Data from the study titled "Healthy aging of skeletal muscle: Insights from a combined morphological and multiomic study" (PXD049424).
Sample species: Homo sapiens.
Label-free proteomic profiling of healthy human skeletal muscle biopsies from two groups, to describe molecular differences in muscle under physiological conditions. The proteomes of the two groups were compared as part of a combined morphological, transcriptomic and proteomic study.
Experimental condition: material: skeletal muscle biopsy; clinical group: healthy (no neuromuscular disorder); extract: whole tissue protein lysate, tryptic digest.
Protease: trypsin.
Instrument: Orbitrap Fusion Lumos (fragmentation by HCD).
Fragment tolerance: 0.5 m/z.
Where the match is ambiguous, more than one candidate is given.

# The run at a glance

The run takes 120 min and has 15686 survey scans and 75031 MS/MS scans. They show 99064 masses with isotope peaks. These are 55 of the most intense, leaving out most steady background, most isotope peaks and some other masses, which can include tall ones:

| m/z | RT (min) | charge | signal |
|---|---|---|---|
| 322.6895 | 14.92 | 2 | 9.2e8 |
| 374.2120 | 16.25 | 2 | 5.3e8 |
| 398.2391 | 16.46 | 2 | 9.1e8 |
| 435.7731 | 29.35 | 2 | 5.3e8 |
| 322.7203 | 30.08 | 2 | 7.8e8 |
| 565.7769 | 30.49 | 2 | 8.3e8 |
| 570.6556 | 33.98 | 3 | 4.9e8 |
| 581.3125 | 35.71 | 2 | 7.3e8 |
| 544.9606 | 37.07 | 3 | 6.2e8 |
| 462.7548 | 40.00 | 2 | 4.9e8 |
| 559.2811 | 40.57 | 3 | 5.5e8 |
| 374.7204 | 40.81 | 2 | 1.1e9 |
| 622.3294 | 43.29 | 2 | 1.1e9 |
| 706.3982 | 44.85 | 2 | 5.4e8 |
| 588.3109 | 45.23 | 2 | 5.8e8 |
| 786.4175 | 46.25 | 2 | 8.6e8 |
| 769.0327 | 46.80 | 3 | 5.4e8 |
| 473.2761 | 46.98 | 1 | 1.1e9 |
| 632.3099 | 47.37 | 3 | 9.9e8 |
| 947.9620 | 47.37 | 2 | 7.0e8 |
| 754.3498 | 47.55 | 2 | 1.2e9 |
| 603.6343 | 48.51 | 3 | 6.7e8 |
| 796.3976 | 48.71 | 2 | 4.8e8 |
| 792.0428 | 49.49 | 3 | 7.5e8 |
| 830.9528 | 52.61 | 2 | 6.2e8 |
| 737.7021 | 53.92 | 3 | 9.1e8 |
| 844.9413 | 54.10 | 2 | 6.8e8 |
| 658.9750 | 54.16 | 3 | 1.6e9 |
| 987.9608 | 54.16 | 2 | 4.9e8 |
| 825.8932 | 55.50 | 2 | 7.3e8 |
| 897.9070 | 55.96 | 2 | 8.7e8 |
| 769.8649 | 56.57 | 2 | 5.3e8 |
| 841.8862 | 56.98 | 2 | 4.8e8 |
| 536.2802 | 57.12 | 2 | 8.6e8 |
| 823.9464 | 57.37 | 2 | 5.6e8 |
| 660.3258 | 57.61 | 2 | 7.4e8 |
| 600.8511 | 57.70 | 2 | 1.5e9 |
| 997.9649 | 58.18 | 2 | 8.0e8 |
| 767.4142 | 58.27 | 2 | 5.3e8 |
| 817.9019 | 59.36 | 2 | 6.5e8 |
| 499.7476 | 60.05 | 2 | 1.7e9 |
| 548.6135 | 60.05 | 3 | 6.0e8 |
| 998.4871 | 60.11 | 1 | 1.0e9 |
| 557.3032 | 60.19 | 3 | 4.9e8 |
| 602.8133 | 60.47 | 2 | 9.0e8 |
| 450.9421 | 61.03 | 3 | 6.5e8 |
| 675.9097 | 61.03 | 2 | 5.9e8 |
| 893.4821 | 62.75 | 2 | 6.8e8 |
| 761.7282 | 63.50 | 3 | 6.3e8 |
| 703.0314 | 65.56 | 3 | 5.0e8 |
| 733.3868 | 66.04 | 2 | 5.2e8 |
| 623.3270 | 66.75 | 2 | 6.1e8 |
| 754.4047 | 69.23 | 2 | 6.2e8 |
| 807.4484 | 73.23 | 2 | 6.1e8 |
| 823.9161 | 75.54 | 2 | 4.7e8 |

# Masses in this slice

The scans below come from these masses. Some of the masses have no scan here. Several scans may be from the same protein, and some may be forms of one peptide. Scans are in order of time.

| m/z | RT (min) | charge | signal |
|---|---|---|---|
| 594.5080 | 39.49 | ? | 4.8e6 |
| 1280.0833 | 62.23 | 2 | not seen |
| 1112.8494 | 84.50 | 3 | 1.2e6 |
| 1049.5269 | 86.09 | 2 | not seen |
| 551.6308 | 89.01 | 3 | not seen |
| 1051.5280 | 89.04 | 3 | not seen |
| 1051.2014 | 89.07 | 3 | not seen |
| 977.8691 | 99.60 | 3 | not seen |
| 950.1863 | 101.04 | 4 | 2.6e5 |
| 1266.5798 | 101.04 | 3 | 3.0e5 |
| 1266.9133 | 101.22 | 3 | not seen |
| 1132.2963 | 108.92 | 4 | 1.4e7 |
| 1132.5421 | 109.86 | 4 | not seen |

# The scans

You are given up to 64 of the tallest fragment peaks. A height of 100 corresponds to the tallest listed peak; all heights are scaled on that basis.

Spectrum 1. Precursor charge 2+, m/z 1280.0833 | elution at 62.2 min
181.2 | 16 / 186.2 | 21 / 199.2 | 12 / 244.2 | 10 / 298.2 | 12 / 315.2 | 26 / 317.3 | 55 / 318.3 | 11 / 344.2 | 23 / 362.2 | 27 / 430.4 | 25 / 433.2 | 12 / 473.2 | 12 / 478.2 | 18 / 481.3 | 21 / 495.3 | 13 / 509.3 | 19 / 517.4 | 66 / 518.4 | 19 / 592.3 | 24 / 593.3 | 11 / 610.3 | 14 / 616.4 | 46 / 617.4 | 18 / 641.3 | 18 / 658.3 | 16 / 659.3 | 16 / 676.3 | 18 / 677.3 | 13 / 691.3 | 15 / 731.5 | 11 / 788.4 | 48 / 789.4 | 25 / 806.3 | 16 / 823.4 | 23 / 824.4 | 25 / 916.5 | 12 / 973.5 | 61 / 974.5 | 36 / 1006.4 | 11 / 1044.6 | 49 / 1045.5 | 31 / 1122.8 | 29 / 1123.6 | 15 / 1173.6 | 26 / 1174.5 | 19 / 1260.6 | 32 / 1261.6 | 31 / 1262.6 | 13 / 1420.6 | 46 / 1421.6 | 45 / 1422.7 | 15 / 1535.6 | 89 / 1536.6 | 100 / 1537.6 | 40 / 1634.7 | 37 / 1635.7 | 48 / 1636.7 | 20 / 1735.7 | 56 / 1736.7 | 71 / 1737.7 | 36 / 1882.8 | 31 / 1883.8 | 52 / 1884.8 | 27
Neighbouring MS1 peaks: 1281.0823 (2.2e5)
Ranked matches:
  ANEPTYFTVDC[Carbamidomethyl]SEAGQGDVSIGIK picked at isotope +1, very low
  ANEPTYFTVDC[Carbamidomethyl]SEAGQ[Deamidated]GDVSIGIK, very low
Protein: Filamin-C (FLNC, Q14315), if the peptide is right
Interpreted peaks for the first candidate: 186.2 (b2), 298.2 (b3-NH3), 315.2 (b3), 317.3 (y3), 430.4 (y4), 495.3 (b5-H2O), 517.4 (y5), 518.4 (y5 M+1), 616.4 (y6), 617.4 (y6 M+1), 658.3 (b6-H2O), 676.3 (b6), 731.5 (y7), 788.4 (y8), 789.4 (y8 M+1), 806.3 (b7-NH3), 823.4 (b7), 916.5 (y9), 973.5 (y10), 974.5 (y10 M+1), 1006.4 (b9-NH3), 1044.6 (y11), 1045.5 (y11 M+1), 1122.8 (y21^2+), 1173.6 (y12), 1174.5 (y12 M+1), 1260.6 (y13), 1261.6 (y13 M+1), 1420.6 (y14), 1421.6 (y14 M+1), 1535.6 (y15), 1536.6 (y15 M+1), 1634.7 (y16), 1735.7 (y17), 1736.7 (y17 M+1), 1882.8 (y18)

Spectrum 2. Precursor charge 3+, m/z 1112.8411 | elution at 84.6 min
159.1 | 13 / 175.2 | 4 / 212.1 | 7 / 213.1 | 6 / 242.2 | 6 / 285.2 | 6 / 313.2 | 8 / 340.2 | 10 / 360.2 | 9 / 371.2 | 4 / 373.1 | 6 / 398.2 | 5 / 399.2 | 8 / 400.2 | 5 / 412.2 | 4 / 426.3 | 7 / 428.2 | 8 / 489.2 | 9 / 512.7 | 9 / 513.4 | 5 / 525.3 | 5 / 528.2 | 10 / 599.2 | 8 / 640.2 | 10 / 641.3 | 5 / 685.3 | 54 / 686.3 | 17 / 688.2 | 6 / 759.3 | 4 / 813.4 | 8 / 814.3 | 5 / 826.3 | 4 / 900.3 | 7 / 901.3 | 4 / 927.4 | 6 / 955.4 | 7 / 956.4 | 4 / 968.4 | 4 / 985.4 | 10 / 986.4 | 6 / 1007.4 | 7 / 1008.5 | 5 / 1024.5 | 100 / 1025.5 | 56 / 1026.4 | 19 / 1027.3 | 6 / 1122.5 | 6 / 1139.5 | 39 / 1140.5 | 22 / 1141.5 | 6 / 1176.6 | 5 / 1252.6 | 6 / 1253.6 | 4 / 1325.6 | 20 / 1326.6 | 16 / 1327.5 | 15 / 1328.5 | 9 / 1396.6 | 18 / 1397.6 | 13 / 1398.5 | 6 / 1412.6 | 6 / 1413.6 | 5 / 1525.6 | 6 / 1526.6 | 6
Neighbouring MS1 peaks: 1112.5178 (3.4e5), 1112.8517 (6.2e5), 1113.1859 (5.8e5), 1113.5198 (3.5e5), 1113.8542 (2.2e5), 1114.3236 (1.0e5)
Ranked matches:
  ALGALVDNC[Carbamidomethyl]APGLC[Carbamidomethyl]PDWEAWDPN[Deamidated]QPVENAR, very low
  ALGALVDN[Deamidated]C[Carbamidomethyl]APGLC[Carbamidomethyl]PDWEAWDPNQPVENAR, very low
  ALGALVDNC[Carbamidomethyl]APGLC[Carbamidomethyl]PDWEAWDPNQ[Deamidated]PVENAR, very low
Protein: Filamin-C (FLNC, Q14315), if the peptide is right
Interpreted peaks for the first candidate: 159.1 (immonium W), 175.2 (y1), 242.2 (b3), 313.2 (b4), 360.2 (y3), 426.3 (b5), 489.2 (y4), 513.4 (y9^2+), 525.3 (b6), 640.2 (b7), 641.3 (b7 M+1), 685.3 (y6), 686.3 (y6 M+1), 813.4 (y7), 814.3 (y7 M+1), 968.4 (b10-NH3), 985.4 (b10), 986.4 (b10 M+1), 1007.4 (y9-H2O), 1025.5 (y9), 1026.4 (y9 M+1), 1139.5 (b12), 1140.5 (y10), 1141.5 (y10 M+1), 1176.6 (y20^2+), 1252.6 (b13), 1397.6 (y12), 1398.5 (y12 M+1), 1412.6 (b14), 1413.6 (b14 M+1), 1526.6 (y13)

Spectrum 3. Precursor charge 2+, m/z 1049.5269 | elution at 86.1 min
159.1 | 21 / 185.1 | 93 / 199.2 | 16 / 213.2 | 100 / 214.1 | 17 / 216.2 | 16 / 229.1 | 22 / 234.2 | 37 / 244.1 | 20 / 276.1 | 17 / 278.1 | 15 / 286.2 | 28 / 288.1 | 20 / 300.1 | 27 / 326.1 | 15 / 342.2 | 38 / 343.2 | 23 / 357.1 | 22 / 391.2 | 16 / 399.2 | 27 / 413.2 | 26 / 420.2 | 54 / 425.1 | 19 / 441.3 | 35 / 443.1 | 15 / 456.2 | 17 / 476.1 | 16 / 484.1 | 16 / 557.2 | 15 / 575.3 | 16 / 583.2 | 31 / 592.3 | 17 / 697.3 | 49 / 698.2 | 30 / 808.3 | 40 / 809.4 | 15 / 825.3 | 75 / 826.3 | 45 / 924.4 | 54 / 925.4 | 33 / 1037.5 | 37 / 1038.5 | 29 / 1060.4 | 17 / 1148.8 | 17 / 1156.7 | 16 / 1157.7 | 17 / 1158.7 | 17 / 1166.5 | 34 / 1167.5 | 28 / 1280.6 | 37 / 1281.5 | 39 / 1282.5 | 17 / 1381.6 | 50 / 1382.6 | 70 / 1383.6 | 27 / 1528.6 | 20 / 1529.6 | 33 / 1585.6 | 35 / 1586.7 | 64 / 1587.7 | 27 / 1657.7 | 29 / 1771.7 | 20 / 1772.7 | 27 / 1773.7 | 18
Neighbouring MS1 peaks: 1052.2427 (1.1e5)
Ranked matches:
  VLLDAGFTN[Deamidated]ELVQNYWSK, low
  VLLDAGFTNELVQ[Deamidated]NYWSK, very low
  VLLDAGFTNELVQN[Deamidated]YWSK, very low
Protein: Voltage-dependent calcium channel subunit alpha-2/delta-1 (CACNA2D1, P54289)
Interpreted peaks for the first candidate: 159.1 (immonium W), 185.1 (a2), 213.2 (b2), 216.2 (y2-H2O), 234.2 (y2), 326.1 (b3), 413.2 (a4), 420.2 (y3), 441.3 (b4), 583.2 (y4), 697.3 (y5), 808.3 (y6-NH3), 809.4 (y6-NH3 M+1), 825.3 (y6), 826.3 (y6 M+1), 924.4 (y7), 925.4 (y7 M+1), 1037.5 (y8), 1038.5 (y8 M+1), 1166.5 (y9), 1167.5 (y9 M+1), 1281.5 (y10), 1282.5 (y10 M+1), 1382.6 (y11), 1383.6 (y11 M+1), 1529.6 (y12), 1586.7 (y13), 1587.7 (y13 M+1), 1657.7 (y14), 1772.7 (y15), 1773.7 (y15 M+1)

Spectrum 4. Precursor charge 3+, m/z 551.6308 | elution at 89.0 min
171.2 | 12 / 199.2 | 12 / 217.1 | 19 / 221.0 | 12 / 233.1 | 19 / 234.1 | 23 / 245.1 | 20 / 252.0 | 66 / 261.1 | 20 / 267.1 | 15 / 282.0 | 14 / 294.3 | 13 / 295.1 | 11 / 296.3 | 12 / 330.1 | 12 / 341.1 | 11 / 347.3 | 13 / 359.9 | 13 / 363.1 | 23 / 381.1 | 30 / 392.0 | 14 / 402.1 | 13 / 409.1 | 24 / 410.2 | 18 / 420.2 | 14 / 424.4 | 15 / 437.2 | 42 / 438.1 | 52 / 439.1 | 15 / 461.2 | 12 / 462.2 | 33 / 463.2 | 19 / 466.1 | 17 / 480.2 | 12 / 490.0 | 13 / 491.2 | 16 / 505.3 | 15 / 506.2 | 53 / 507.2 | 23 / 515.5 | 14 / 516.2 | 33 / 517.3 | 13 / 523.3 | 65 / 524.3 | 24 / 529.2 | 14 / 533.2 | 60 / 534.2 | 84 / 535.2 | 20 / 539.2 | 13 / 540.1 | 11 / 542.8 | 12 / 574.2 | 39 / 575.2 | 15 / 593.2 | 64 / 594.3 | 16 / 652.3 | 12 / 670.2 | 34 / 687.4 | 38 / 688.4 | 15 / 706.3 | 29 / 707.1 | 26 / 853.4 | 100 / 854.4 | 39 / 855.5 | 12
Ranked matches:
  LMNTNLIFIMVESK, high
Protein: Voltage-dependent calcium channel subunit alpha-2/delta-1 (CACNA2D1, P54289)
Interpreted peaks: 217.1 (a2), 234.1 (y2), 245.1 (b2), 341.1 (b3-H2O), 363.1 (y3), 462.2 (y4), 574.2 (b5), 593.2 (y5), 594.3 (y5 M+1), 670.2 (b6-NH3), 687.4 (b6), 688.4 (b6 M+1), 706.3 (y6), 853.4 (y7), 854.4 (y7 M+1)

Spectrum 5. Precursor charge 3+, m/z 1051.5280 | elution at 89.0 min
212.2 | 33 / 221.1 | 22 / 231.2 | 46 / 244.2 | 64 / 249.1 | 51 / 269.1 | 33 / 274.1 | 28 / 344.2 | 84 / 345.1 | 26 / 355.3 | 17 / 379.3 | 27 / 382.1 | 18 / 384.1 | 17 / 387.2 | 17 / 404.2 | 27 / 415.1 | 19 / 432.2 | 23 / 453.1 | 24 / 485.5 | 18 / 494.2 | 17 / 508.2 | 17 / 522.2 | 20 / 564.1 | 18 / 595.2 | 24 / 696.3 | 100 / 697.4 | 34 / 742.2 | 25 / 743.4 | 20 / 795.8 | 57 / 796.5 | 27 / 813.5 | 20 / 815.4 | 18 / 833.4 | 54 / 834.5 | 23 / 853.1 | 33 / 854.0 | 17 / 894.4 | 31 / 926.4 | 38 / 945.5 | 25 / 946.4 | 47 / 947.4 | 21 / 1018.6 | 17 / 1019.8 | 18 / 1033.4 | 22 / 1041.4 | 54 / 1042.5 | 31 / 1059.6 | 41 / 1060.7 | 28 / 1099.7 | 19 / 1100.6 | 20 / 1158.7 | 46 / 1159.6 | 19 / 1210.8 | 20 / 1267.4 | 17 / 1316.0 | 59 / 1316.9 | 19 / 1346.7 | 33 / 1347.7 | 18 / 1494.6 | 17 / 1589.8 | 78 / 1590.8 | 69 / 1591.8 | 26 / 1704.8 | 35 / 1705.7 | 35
Ranked matches:
  FTLC[Carbamidomethyl]PNGYYFAIDPN[Deamidated]GYVLLHPNLQPK, medium
  FTLC[Carbamidomethyl]PN[Deamidated]GYYFAIDPNGYVLLHPNLQPK, very low
  FTLC[Carbamidomethyl]PNGYYFAIDPNGYVLLHPNLQPK picked at isotope +1, very low
Protein: Voltage-dependent calcium channel subunit alpha-2/delta-1 (CACNA2D1, P54289)
Interpreted peaks for the first candidate: 221.1 (a2), 244.2 (y2), 249.1 (b2), 344.2 (b3-H2O), 355.3 (y3-NH3), 485.5 (y4), 494.2 (a4), 522.2 (b4), 696.3 (y6), 697.4 (y6 M+1), 795.8 (y14^2+), 815.4 (y7-H2O), 833.4 (y7), 834.5 (y7 M+1), 853.1 (y15^2+), 945.5 (y17^2+), 946.4 (y8), 947.4 (y8 M+1), 1041.4 (y9-H2O), 1042.5 (y9-H2O M+1), 1059.6 (y9), 1060.7 (y9 M+1), 1100.6 (y19^2+), 1158.7 (y10), 1159.6 (y10 M+1), 1210.8 (y21^2+), 1267.4 (y22^2+), 1316.0 (y23^2+)

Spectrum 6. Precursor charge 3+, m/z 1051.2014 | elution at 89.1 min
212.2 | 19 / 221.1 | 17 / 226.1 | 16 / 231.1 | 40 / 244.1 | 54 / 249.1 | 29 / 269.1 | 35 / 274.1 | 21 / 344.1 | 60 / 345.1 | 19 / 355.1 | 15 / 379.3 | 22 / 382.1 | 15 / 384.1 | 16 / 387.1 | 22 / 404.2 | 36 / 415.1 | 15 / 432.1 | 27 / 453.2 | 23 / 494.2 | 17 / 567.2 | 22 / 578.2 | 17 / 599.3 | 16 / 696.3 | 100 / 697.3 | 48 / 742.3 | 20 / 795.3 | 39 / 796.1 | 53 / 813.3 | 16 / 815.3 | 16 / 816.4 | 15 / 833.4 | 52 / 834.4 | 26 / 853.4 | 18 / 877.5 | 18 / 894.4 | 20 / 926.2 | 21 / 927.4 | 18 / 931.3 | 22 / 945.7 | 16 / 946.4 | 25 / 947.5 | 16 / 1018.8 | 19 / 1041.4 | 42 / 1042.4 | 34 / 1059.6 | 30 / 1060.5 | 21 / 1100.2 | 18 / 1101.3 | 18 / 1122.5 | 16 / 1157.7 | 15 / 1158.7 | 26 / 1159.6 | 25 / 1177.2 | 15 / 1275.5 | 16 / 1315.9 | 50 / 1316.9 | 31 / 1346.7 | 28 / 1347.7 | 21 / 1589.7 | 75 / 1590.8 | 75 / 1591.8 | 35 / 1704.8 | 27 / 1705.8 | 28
Ranked matches:
  FTLC[Carbamidomethyl]PNGYYFAIDPNGYVLLHPNLQPK, fairly high
Protein: Voltage-dependent calcium channel subunit alpha-2/delta-1 (CACNA2D1, P54289)
Interpreted peaks: 221.1 (a2), 226.1 (y2-H2O), 231.1 (b2-H2O), 244.1 (y2), 249.1 (b2), 344.1 (b3-H2O), 355.1 (y3-NH3), 494.2 (a4), 599.3 (y5), 696.3 (y6), 697.3 (y6 M+1), 795.3 (y14^2+), 833.4 (y7), 834.4 (y7 M+1), 853.4 (y15^2+), 877.5 (y23^3+), 946.4 (y8), 947.5 (y8 M+1), 1018.8 (y18^2+), 1059.6 (y9), 1060.5 (y9 M+1), 1100.2 (y19^2+), 1158.7 (y10), 1315.9 (y23^2+), 1589.7 (y14), 1590.8 (y14 M+1), 1704.8 (y15), 1705.8 (y15 M+1)

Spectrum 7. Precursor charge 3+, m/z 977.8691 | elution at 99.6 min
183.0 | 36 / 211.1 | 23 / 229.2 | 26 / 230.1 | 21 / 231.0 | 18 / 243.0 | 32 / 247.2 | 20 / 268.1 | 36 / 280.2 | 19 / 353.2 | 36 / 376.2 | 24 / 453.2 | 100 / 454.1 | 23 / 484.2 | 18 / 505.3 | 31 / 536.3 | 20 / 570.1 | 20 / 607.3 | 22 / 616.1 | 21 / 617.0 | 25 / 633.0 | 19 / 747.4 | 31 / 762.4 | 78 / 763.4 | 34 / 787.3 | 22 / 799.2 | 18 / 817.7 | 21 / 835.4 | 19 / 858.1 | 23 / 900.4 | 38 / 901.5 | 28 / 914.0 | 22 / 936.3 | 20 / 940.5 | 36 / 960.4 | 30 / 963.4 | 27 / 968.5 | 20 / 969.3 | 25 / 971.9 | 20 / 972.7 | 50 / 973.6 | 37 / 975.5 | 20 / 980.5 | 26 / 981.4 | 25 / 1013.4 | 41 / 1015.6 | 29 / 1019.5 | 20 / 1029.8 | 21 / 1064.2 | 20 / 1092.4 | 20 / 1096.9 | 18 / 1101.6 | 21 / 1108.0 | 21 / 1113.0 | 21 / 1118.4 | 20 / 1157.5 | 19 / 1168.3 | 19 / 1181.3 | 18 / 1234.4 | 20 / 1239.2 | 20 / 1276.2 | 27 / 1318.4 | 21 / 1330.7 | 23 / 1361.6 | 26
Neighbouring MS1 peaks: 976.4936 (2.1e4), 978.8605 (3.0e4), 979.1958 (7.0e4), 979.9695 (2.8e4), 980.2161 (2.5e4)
Ranked matches:
  LPGISETAMIFAGVDVTKEPIPVLPTVH, fairly high
Protein: Succinate dehydrogenase [ubiquinone] flavoprotein subunit, mitochondrial (SDHA, P31040)
Interpreted peaks: 183.0 (a2), 211.1 (b2), 268.1 (b3), 453.2 (y4), 454.1 (y4 M+1), 762.4 (y7), 763.4 (y7 M+1), 900.4 (b9), 901.5 (b9 M+1), 940.5 (y27^3+), 960.4 (y18^2+), 972.7 (y9), 973.6 (y9 M+1), 980.5 (b19^2+), 1013.4 (b10), 1101.6 (y10), 1168.3 (y22^2+), 1276.2 (y24^2+), 1330.7 (y12), 1361.6 (y26^2+)

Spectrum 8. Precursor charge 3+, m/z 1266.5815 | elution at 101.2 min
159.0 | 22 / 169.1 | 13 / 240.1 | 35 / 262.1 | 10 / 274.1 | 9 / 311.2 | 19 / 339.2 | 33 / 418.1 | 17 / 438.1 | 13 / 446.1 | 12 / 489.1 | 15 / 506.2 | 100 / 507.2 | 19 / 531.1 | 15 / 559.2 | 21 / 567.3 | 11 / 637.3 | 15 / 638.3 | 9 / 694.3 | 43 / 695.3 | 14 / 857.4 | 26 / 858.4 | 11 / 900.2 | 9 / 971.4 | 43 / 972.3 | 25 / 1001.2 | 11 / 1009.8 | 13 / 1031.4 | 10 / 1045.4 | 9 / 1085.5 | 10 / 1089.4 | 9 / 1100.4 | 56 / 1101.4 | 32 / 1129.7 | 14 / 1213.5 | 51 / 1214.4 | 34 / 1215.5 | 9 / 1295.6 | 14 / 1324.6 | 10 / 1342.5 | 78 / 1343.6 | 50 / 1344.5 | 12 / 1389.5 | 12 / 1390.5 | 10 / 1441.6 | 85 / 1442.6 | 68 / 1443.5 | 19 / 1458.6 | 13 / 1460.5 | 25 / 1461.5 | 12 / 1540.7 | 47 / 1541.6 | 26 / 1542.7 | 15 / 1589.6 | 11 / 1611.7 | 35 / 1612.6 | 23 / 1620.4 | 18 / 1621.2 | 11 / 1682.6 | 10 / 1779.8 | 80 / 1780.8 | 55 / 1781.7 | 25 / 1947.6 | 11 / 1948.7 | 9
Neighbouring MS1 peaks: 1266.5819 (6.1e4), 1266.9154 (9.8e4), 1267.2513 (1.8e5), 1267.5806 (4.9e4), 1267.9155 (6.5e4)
Ranked matches:
  GSDWLGDQDAIHYMTEQAPAAVVELENYGMPFSR, high
Protein: Succinate dehydrogenase [ubiquinone] flavoprotein subunit, mitochondrial (SDHA, P31040)
Interpreted peaks: 159.0 (immonium W), 262.1 (y2), 418.1 (a4), 446.1 (b4), 489.1 (y4-NH3), 506.2 (y4), 507.2 (y4 M+1), 559.2 (b5), 637.3 (y5), 694.3 (y6), 695.3 (y6 M+1), 857.4 (y7), 858.4 (y7 M+1), 971.4 (y8), 972.3 (y8 M+1), 1009.8 (b18^2+), 1045.4 (b10), 1100.4 (y9), 1101.4 (y9 M+1), 1129.7 (b21^2+), 1213.5 (y10), 1214.4 (y10 M+1), 1295.6 (b12), 1324.6 (y11-H2O), 1342.5 (y11), 1343.6 (y11 M+1), 1441.6 (y12), 1442.6 (y12 M+1), 1458.6 (b13), 1540.7 (y13), 1541.6 (y13 M+1), 1589.6 (b14), 1611.7 (y14), 1612.6 (y14 M+1), 1620.4 (y29^2+), 1682.6 (y15), 1779.8 (y16), 1780.8 (y16 M+1)

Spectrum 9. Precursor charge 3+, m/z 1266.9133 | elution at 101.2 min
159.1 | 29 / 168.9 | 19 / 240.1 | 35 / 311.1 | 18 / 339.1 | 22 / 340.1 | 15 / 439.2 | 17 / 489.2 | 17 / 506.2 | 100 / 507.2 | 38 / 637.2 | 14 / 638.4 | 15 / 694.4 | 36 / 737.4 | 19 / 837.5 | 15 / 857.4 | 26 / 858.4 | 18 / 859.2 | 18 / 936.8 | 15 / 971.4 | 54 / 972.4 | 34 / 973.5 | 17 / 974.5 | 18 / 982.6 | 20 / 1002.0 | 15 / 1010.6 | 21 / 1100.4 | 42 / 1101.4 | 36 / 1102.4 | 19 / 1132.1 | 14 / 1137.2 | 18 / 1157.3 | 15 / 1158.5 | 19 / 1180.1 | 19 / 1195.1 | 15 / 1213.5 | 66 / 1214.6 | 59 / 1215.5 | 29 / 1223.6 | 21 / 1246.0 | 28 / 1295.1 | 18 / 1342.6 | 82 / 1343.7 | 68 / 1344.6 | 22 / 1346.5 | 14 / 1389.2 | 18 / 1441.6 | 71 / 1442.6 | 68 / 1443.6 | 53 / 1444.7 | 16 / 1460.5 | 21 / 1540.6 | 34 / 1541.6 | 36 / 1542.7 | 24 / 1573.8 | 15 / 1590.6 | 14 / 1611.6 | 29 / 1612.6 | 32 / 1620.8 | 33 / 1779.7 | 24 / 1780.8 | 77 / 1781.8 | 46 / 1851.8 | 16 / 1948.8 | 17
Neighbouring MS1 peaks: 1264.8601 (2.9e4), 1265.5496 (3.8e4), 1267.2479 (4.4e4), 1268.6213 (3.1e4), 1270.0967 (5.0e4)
Ranked matches:
  GSDWLGDQDAIHYMTEQAPAAVVELENYGMPFSR picked at isotope +1, low
  GSDWLGDQDAIHYMTEQ[Deamidated]APAAVVELENYGMPFSR, very low
  GSDWLGDQDAIHYMTEQAPAAVVELEN[Deamidated]YGMPFSR, very low
Protein: Succinate dehydrogenase [ubiquinone] flavoprotein subunit, mitochondrial (SDHA, P31040), if the peptide is right
Interpreted peaks for the first candidate: 159.1 (immonium W), 489.2 (y4-NH3), 506.2 (y4), 507.2 (y4 M+1), 637.2 (y5), 694.4 (y6), 857.4 (y7), 858.4 (y7 M+1), 971.4 (y8), 972.4 (y8 M+1), 974.5 (b17^2+ or b9), 1100.4 (y9), 1101.4 (y9 M+1), 1158.5 (b11), 1180.1 (y31^3+), 1213.5 (y10), 1214.6 (y10 M+1), 1342.6 (y11), 1343.7 (y11 M+1), 1441.6 (y12), 1442.6 (y12 M+1), 1540.6 (y13), 1541.6 (y13 M+1), 1611.6 (y14 or y29-NH3^2+), 1779.7 (y16)

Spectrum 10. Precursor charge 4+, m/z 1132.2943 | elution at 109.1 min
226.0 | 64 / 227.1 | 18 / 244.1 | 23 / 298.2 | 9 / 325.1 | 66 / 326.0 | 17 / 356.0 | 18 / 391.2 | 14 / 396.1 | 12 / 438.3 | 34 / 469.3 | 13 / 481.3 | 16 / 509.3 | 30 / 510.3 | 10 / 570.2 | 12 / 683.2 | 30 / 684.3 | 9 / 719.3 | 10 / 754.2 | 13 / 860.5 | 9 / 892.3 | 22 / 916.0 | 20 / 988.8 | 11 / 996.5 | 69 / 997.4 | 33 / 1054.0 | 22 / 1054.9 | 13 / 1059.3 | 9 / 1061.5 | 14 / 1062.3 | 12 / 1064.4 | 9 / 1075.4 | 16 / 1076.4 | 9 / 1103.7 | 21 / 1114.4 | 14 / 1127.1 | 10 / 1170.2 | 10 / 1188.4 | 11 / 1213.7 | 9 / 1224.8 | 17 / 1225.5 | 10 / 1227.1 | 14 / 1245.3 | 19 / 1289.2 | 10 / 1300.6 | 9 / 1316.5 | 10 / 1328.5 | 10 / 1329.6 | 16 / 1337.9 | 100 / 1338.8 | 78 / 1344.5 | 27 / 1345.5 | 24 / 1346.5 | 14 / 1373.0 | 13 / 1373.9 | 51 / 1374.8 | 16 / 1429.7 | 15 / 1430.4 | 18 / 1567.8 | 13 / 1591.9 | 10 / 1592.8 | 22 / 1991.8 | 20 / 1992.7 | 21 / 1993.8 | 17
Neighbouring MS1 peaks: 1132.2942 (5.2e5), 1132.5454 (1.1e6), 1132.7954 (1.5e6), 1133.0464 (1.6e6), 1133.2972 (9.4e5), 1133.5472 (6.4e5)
Ranked matches:
  EAMQQADDWLGVPQVIAPEEIVDPNVDEHSVMTYLSQFPK, fairly high
Protein: Filamin-C (FLNC, Q14315)
Interpreted peaks: 226.0 (y2-H2O), 244.1 (y2), 391.2 (y3), 570.2 (b5-H2O), 719.3 (y6), 892.3 (y23^3+), 916.0 (y24^3+), 996.5 (y17^2+), 1054.0 (y18^2+), 1061.5 (y28^3+), 1075.4 (b9), 1076.4 (b9 M+1), 1103.7 (y19^2+), 1114.4 (y9), 1188.4 (b10), 1213.7 (y10), 1224.8 (y21^2+), 1245.3 (b11), 1289.2 (y22^2+), 1300.6 (y11), 1316.5 (b24^2+ or a12), 1328.5 (y23-H2O^2+), 1337.9 (y23^2+), 1344.5 (b12), 1345.5 (b12 M+1), 1373.0 (y24^2+), 1373.9 (b25^2+), 1429.7 (y25^2+), 1591.9 (y28^2+), 1991.8 (y17), 1992.7 (y17 M+1)

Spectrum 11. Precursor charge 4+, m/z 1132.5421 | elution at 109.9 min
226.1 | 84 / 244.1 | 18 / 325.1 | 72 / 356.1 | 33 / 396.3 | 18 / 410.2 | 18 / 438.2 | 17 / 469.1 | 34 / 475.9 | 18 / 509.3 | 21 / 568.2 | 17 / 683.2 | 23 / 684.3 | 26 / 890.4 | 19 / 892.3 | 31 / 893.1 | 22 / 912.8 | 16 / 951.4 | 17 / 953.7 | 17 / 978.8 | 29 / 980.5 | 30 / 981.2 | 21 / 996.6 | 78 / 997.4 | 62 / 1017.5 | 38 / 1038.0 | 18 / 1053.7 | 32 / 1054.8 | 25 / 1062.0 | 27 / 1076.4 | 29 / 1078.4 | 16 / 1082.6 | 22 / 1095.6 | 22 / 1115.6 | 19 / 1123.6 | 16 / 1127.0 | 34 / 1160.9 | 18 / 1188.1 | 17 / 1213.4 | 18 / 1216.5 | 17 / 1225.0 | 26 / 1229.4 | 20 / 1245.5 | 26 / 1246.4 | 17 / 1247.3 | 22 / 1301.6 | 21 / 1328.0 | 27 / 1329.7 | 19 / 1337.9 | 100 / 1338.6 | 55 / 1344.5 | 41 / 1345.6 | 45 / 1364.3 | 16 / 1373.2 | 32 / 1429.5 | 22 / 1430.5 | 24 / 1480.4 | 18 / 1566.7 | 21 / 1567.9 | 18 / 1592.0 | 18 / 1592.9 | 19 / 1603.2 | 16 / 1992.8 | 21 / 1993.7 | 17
Ranked matches:
  EAMQQ[Deamidated]ADDWLGVPQVIAPEEIVDPNVDEHSVMTYLSQFPK, very low
  EAMQ[Deamidated]QADDWLGVPQVIAPEEIVDPNVDEHSVMTYLSQFPK, very low
  EAMQQADDWLGVPQVIAPEEIVDPNVDEHSVMTYLSQ[Deamidated]FPK, very low
Protein: Filamin-C (FLNC, Q14315), if the peptide is right
Interpreted peaks for the first candidate: 226.1 (y2-H2O), 244.1 (y2), 890.4 (b8), 892.3 (y23^3+), 953.7 (y25^3+), 996.6 (y17^2+), 1076.4 (b9), 1213.4 (y10 or y32^3+), 1225.0 (y21^2+), 1229.4 (b11-NH3), 1337.9 (y23^2+), 1345.6 (b12), 1364.3 (y24-H2O^2+), 1373.2 (y24^2+), 1429.5 (y25^2+), 1566.7 (y13), 1592.0 (y28^2+)

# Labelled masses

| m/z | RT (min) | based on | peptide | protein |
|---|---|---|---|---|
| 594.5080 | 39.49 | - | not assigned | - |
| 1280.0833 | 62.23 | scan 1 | ANEPTYFTVDC[Carbamidomethyl]SEAGQGDVSIGIK picked at isotope +1 (only a guess) | FLNC, if the peptide is right |
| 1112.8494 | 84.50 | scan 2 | ALGALVDNC[Carbamidomethyl]APGLC[Carbamidomethyl]PDWEAWDPN[Deamidated]QPVENAR (only a guess) | FLNC, if the peptide is right |
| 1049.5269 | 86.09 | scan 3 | VLLDAGFTN[Deamidated]ELVQNYWSK (site uncertain) | CACNA2D1 |
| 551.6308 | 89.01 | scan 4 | LMNTNLIFIMVESK | CACNA2D1 |
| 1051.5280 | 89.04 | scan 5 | FTLC[Carbamidomethyl]PNGYYFAIDPN[Deamidated]GYVLLHPNLQPK (modification uncertain) | CACNA2D1 |
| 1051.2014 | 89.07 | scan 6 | FTLC[Carbamidomethyl]PNGYYFAIDPNGYVLLHPNLQPK | CACNA2D1 |
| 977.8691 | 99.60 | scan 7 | LPGISETAMIFAGVDVTKEPIPVLPTVH | SDHA |
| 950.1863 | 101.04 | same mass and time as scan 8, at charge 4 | GSDWLGDQDAIHYMTEQAPAAVVELENYGMPFSR | SDHA |
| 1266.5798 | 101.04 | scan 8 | GSDWLGDQDAIHYMTEQAPAAVVELENYGMPFSR | SDHA |
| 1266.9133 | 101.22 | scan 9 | GSDWLGDQDAIHYMTEQAPAAVVELENYGMPFSR picked at isotope +1 (only a guess) | SDHA, if the peptide is right |
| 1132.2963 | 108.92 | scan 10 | EAMQQADDWLGVPQVIAPEEIVDPNVDEHSVMTYLSQFPK | FLNC |
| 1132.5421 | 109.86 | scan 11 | EAMQQ[Deamidated]ADDWLGVPQVIAPEEIVDPNVDEHSVMTYLSQFPK (only a guess) | FLNC, if the peptide is right |

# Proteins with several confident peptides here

- Scans 3, 4, 5 and 6: 3 peptides of Voltage-dependent calcium channel subunit alpha-2/delta-1 (CACNA2D1, P54289). These scans cover residues 504-530, 705-722 and 1008-1021 of its 1103 residues.
- Scans 7 and 8: 2 peptides of Succinate dehydrogenase [ubiquinone] flavoprotein subunit, mitochondrial (SDHA, P31040). These scans cover residues 129-162 and 380-407 of its 664 residues. Scan 9 may belong here too.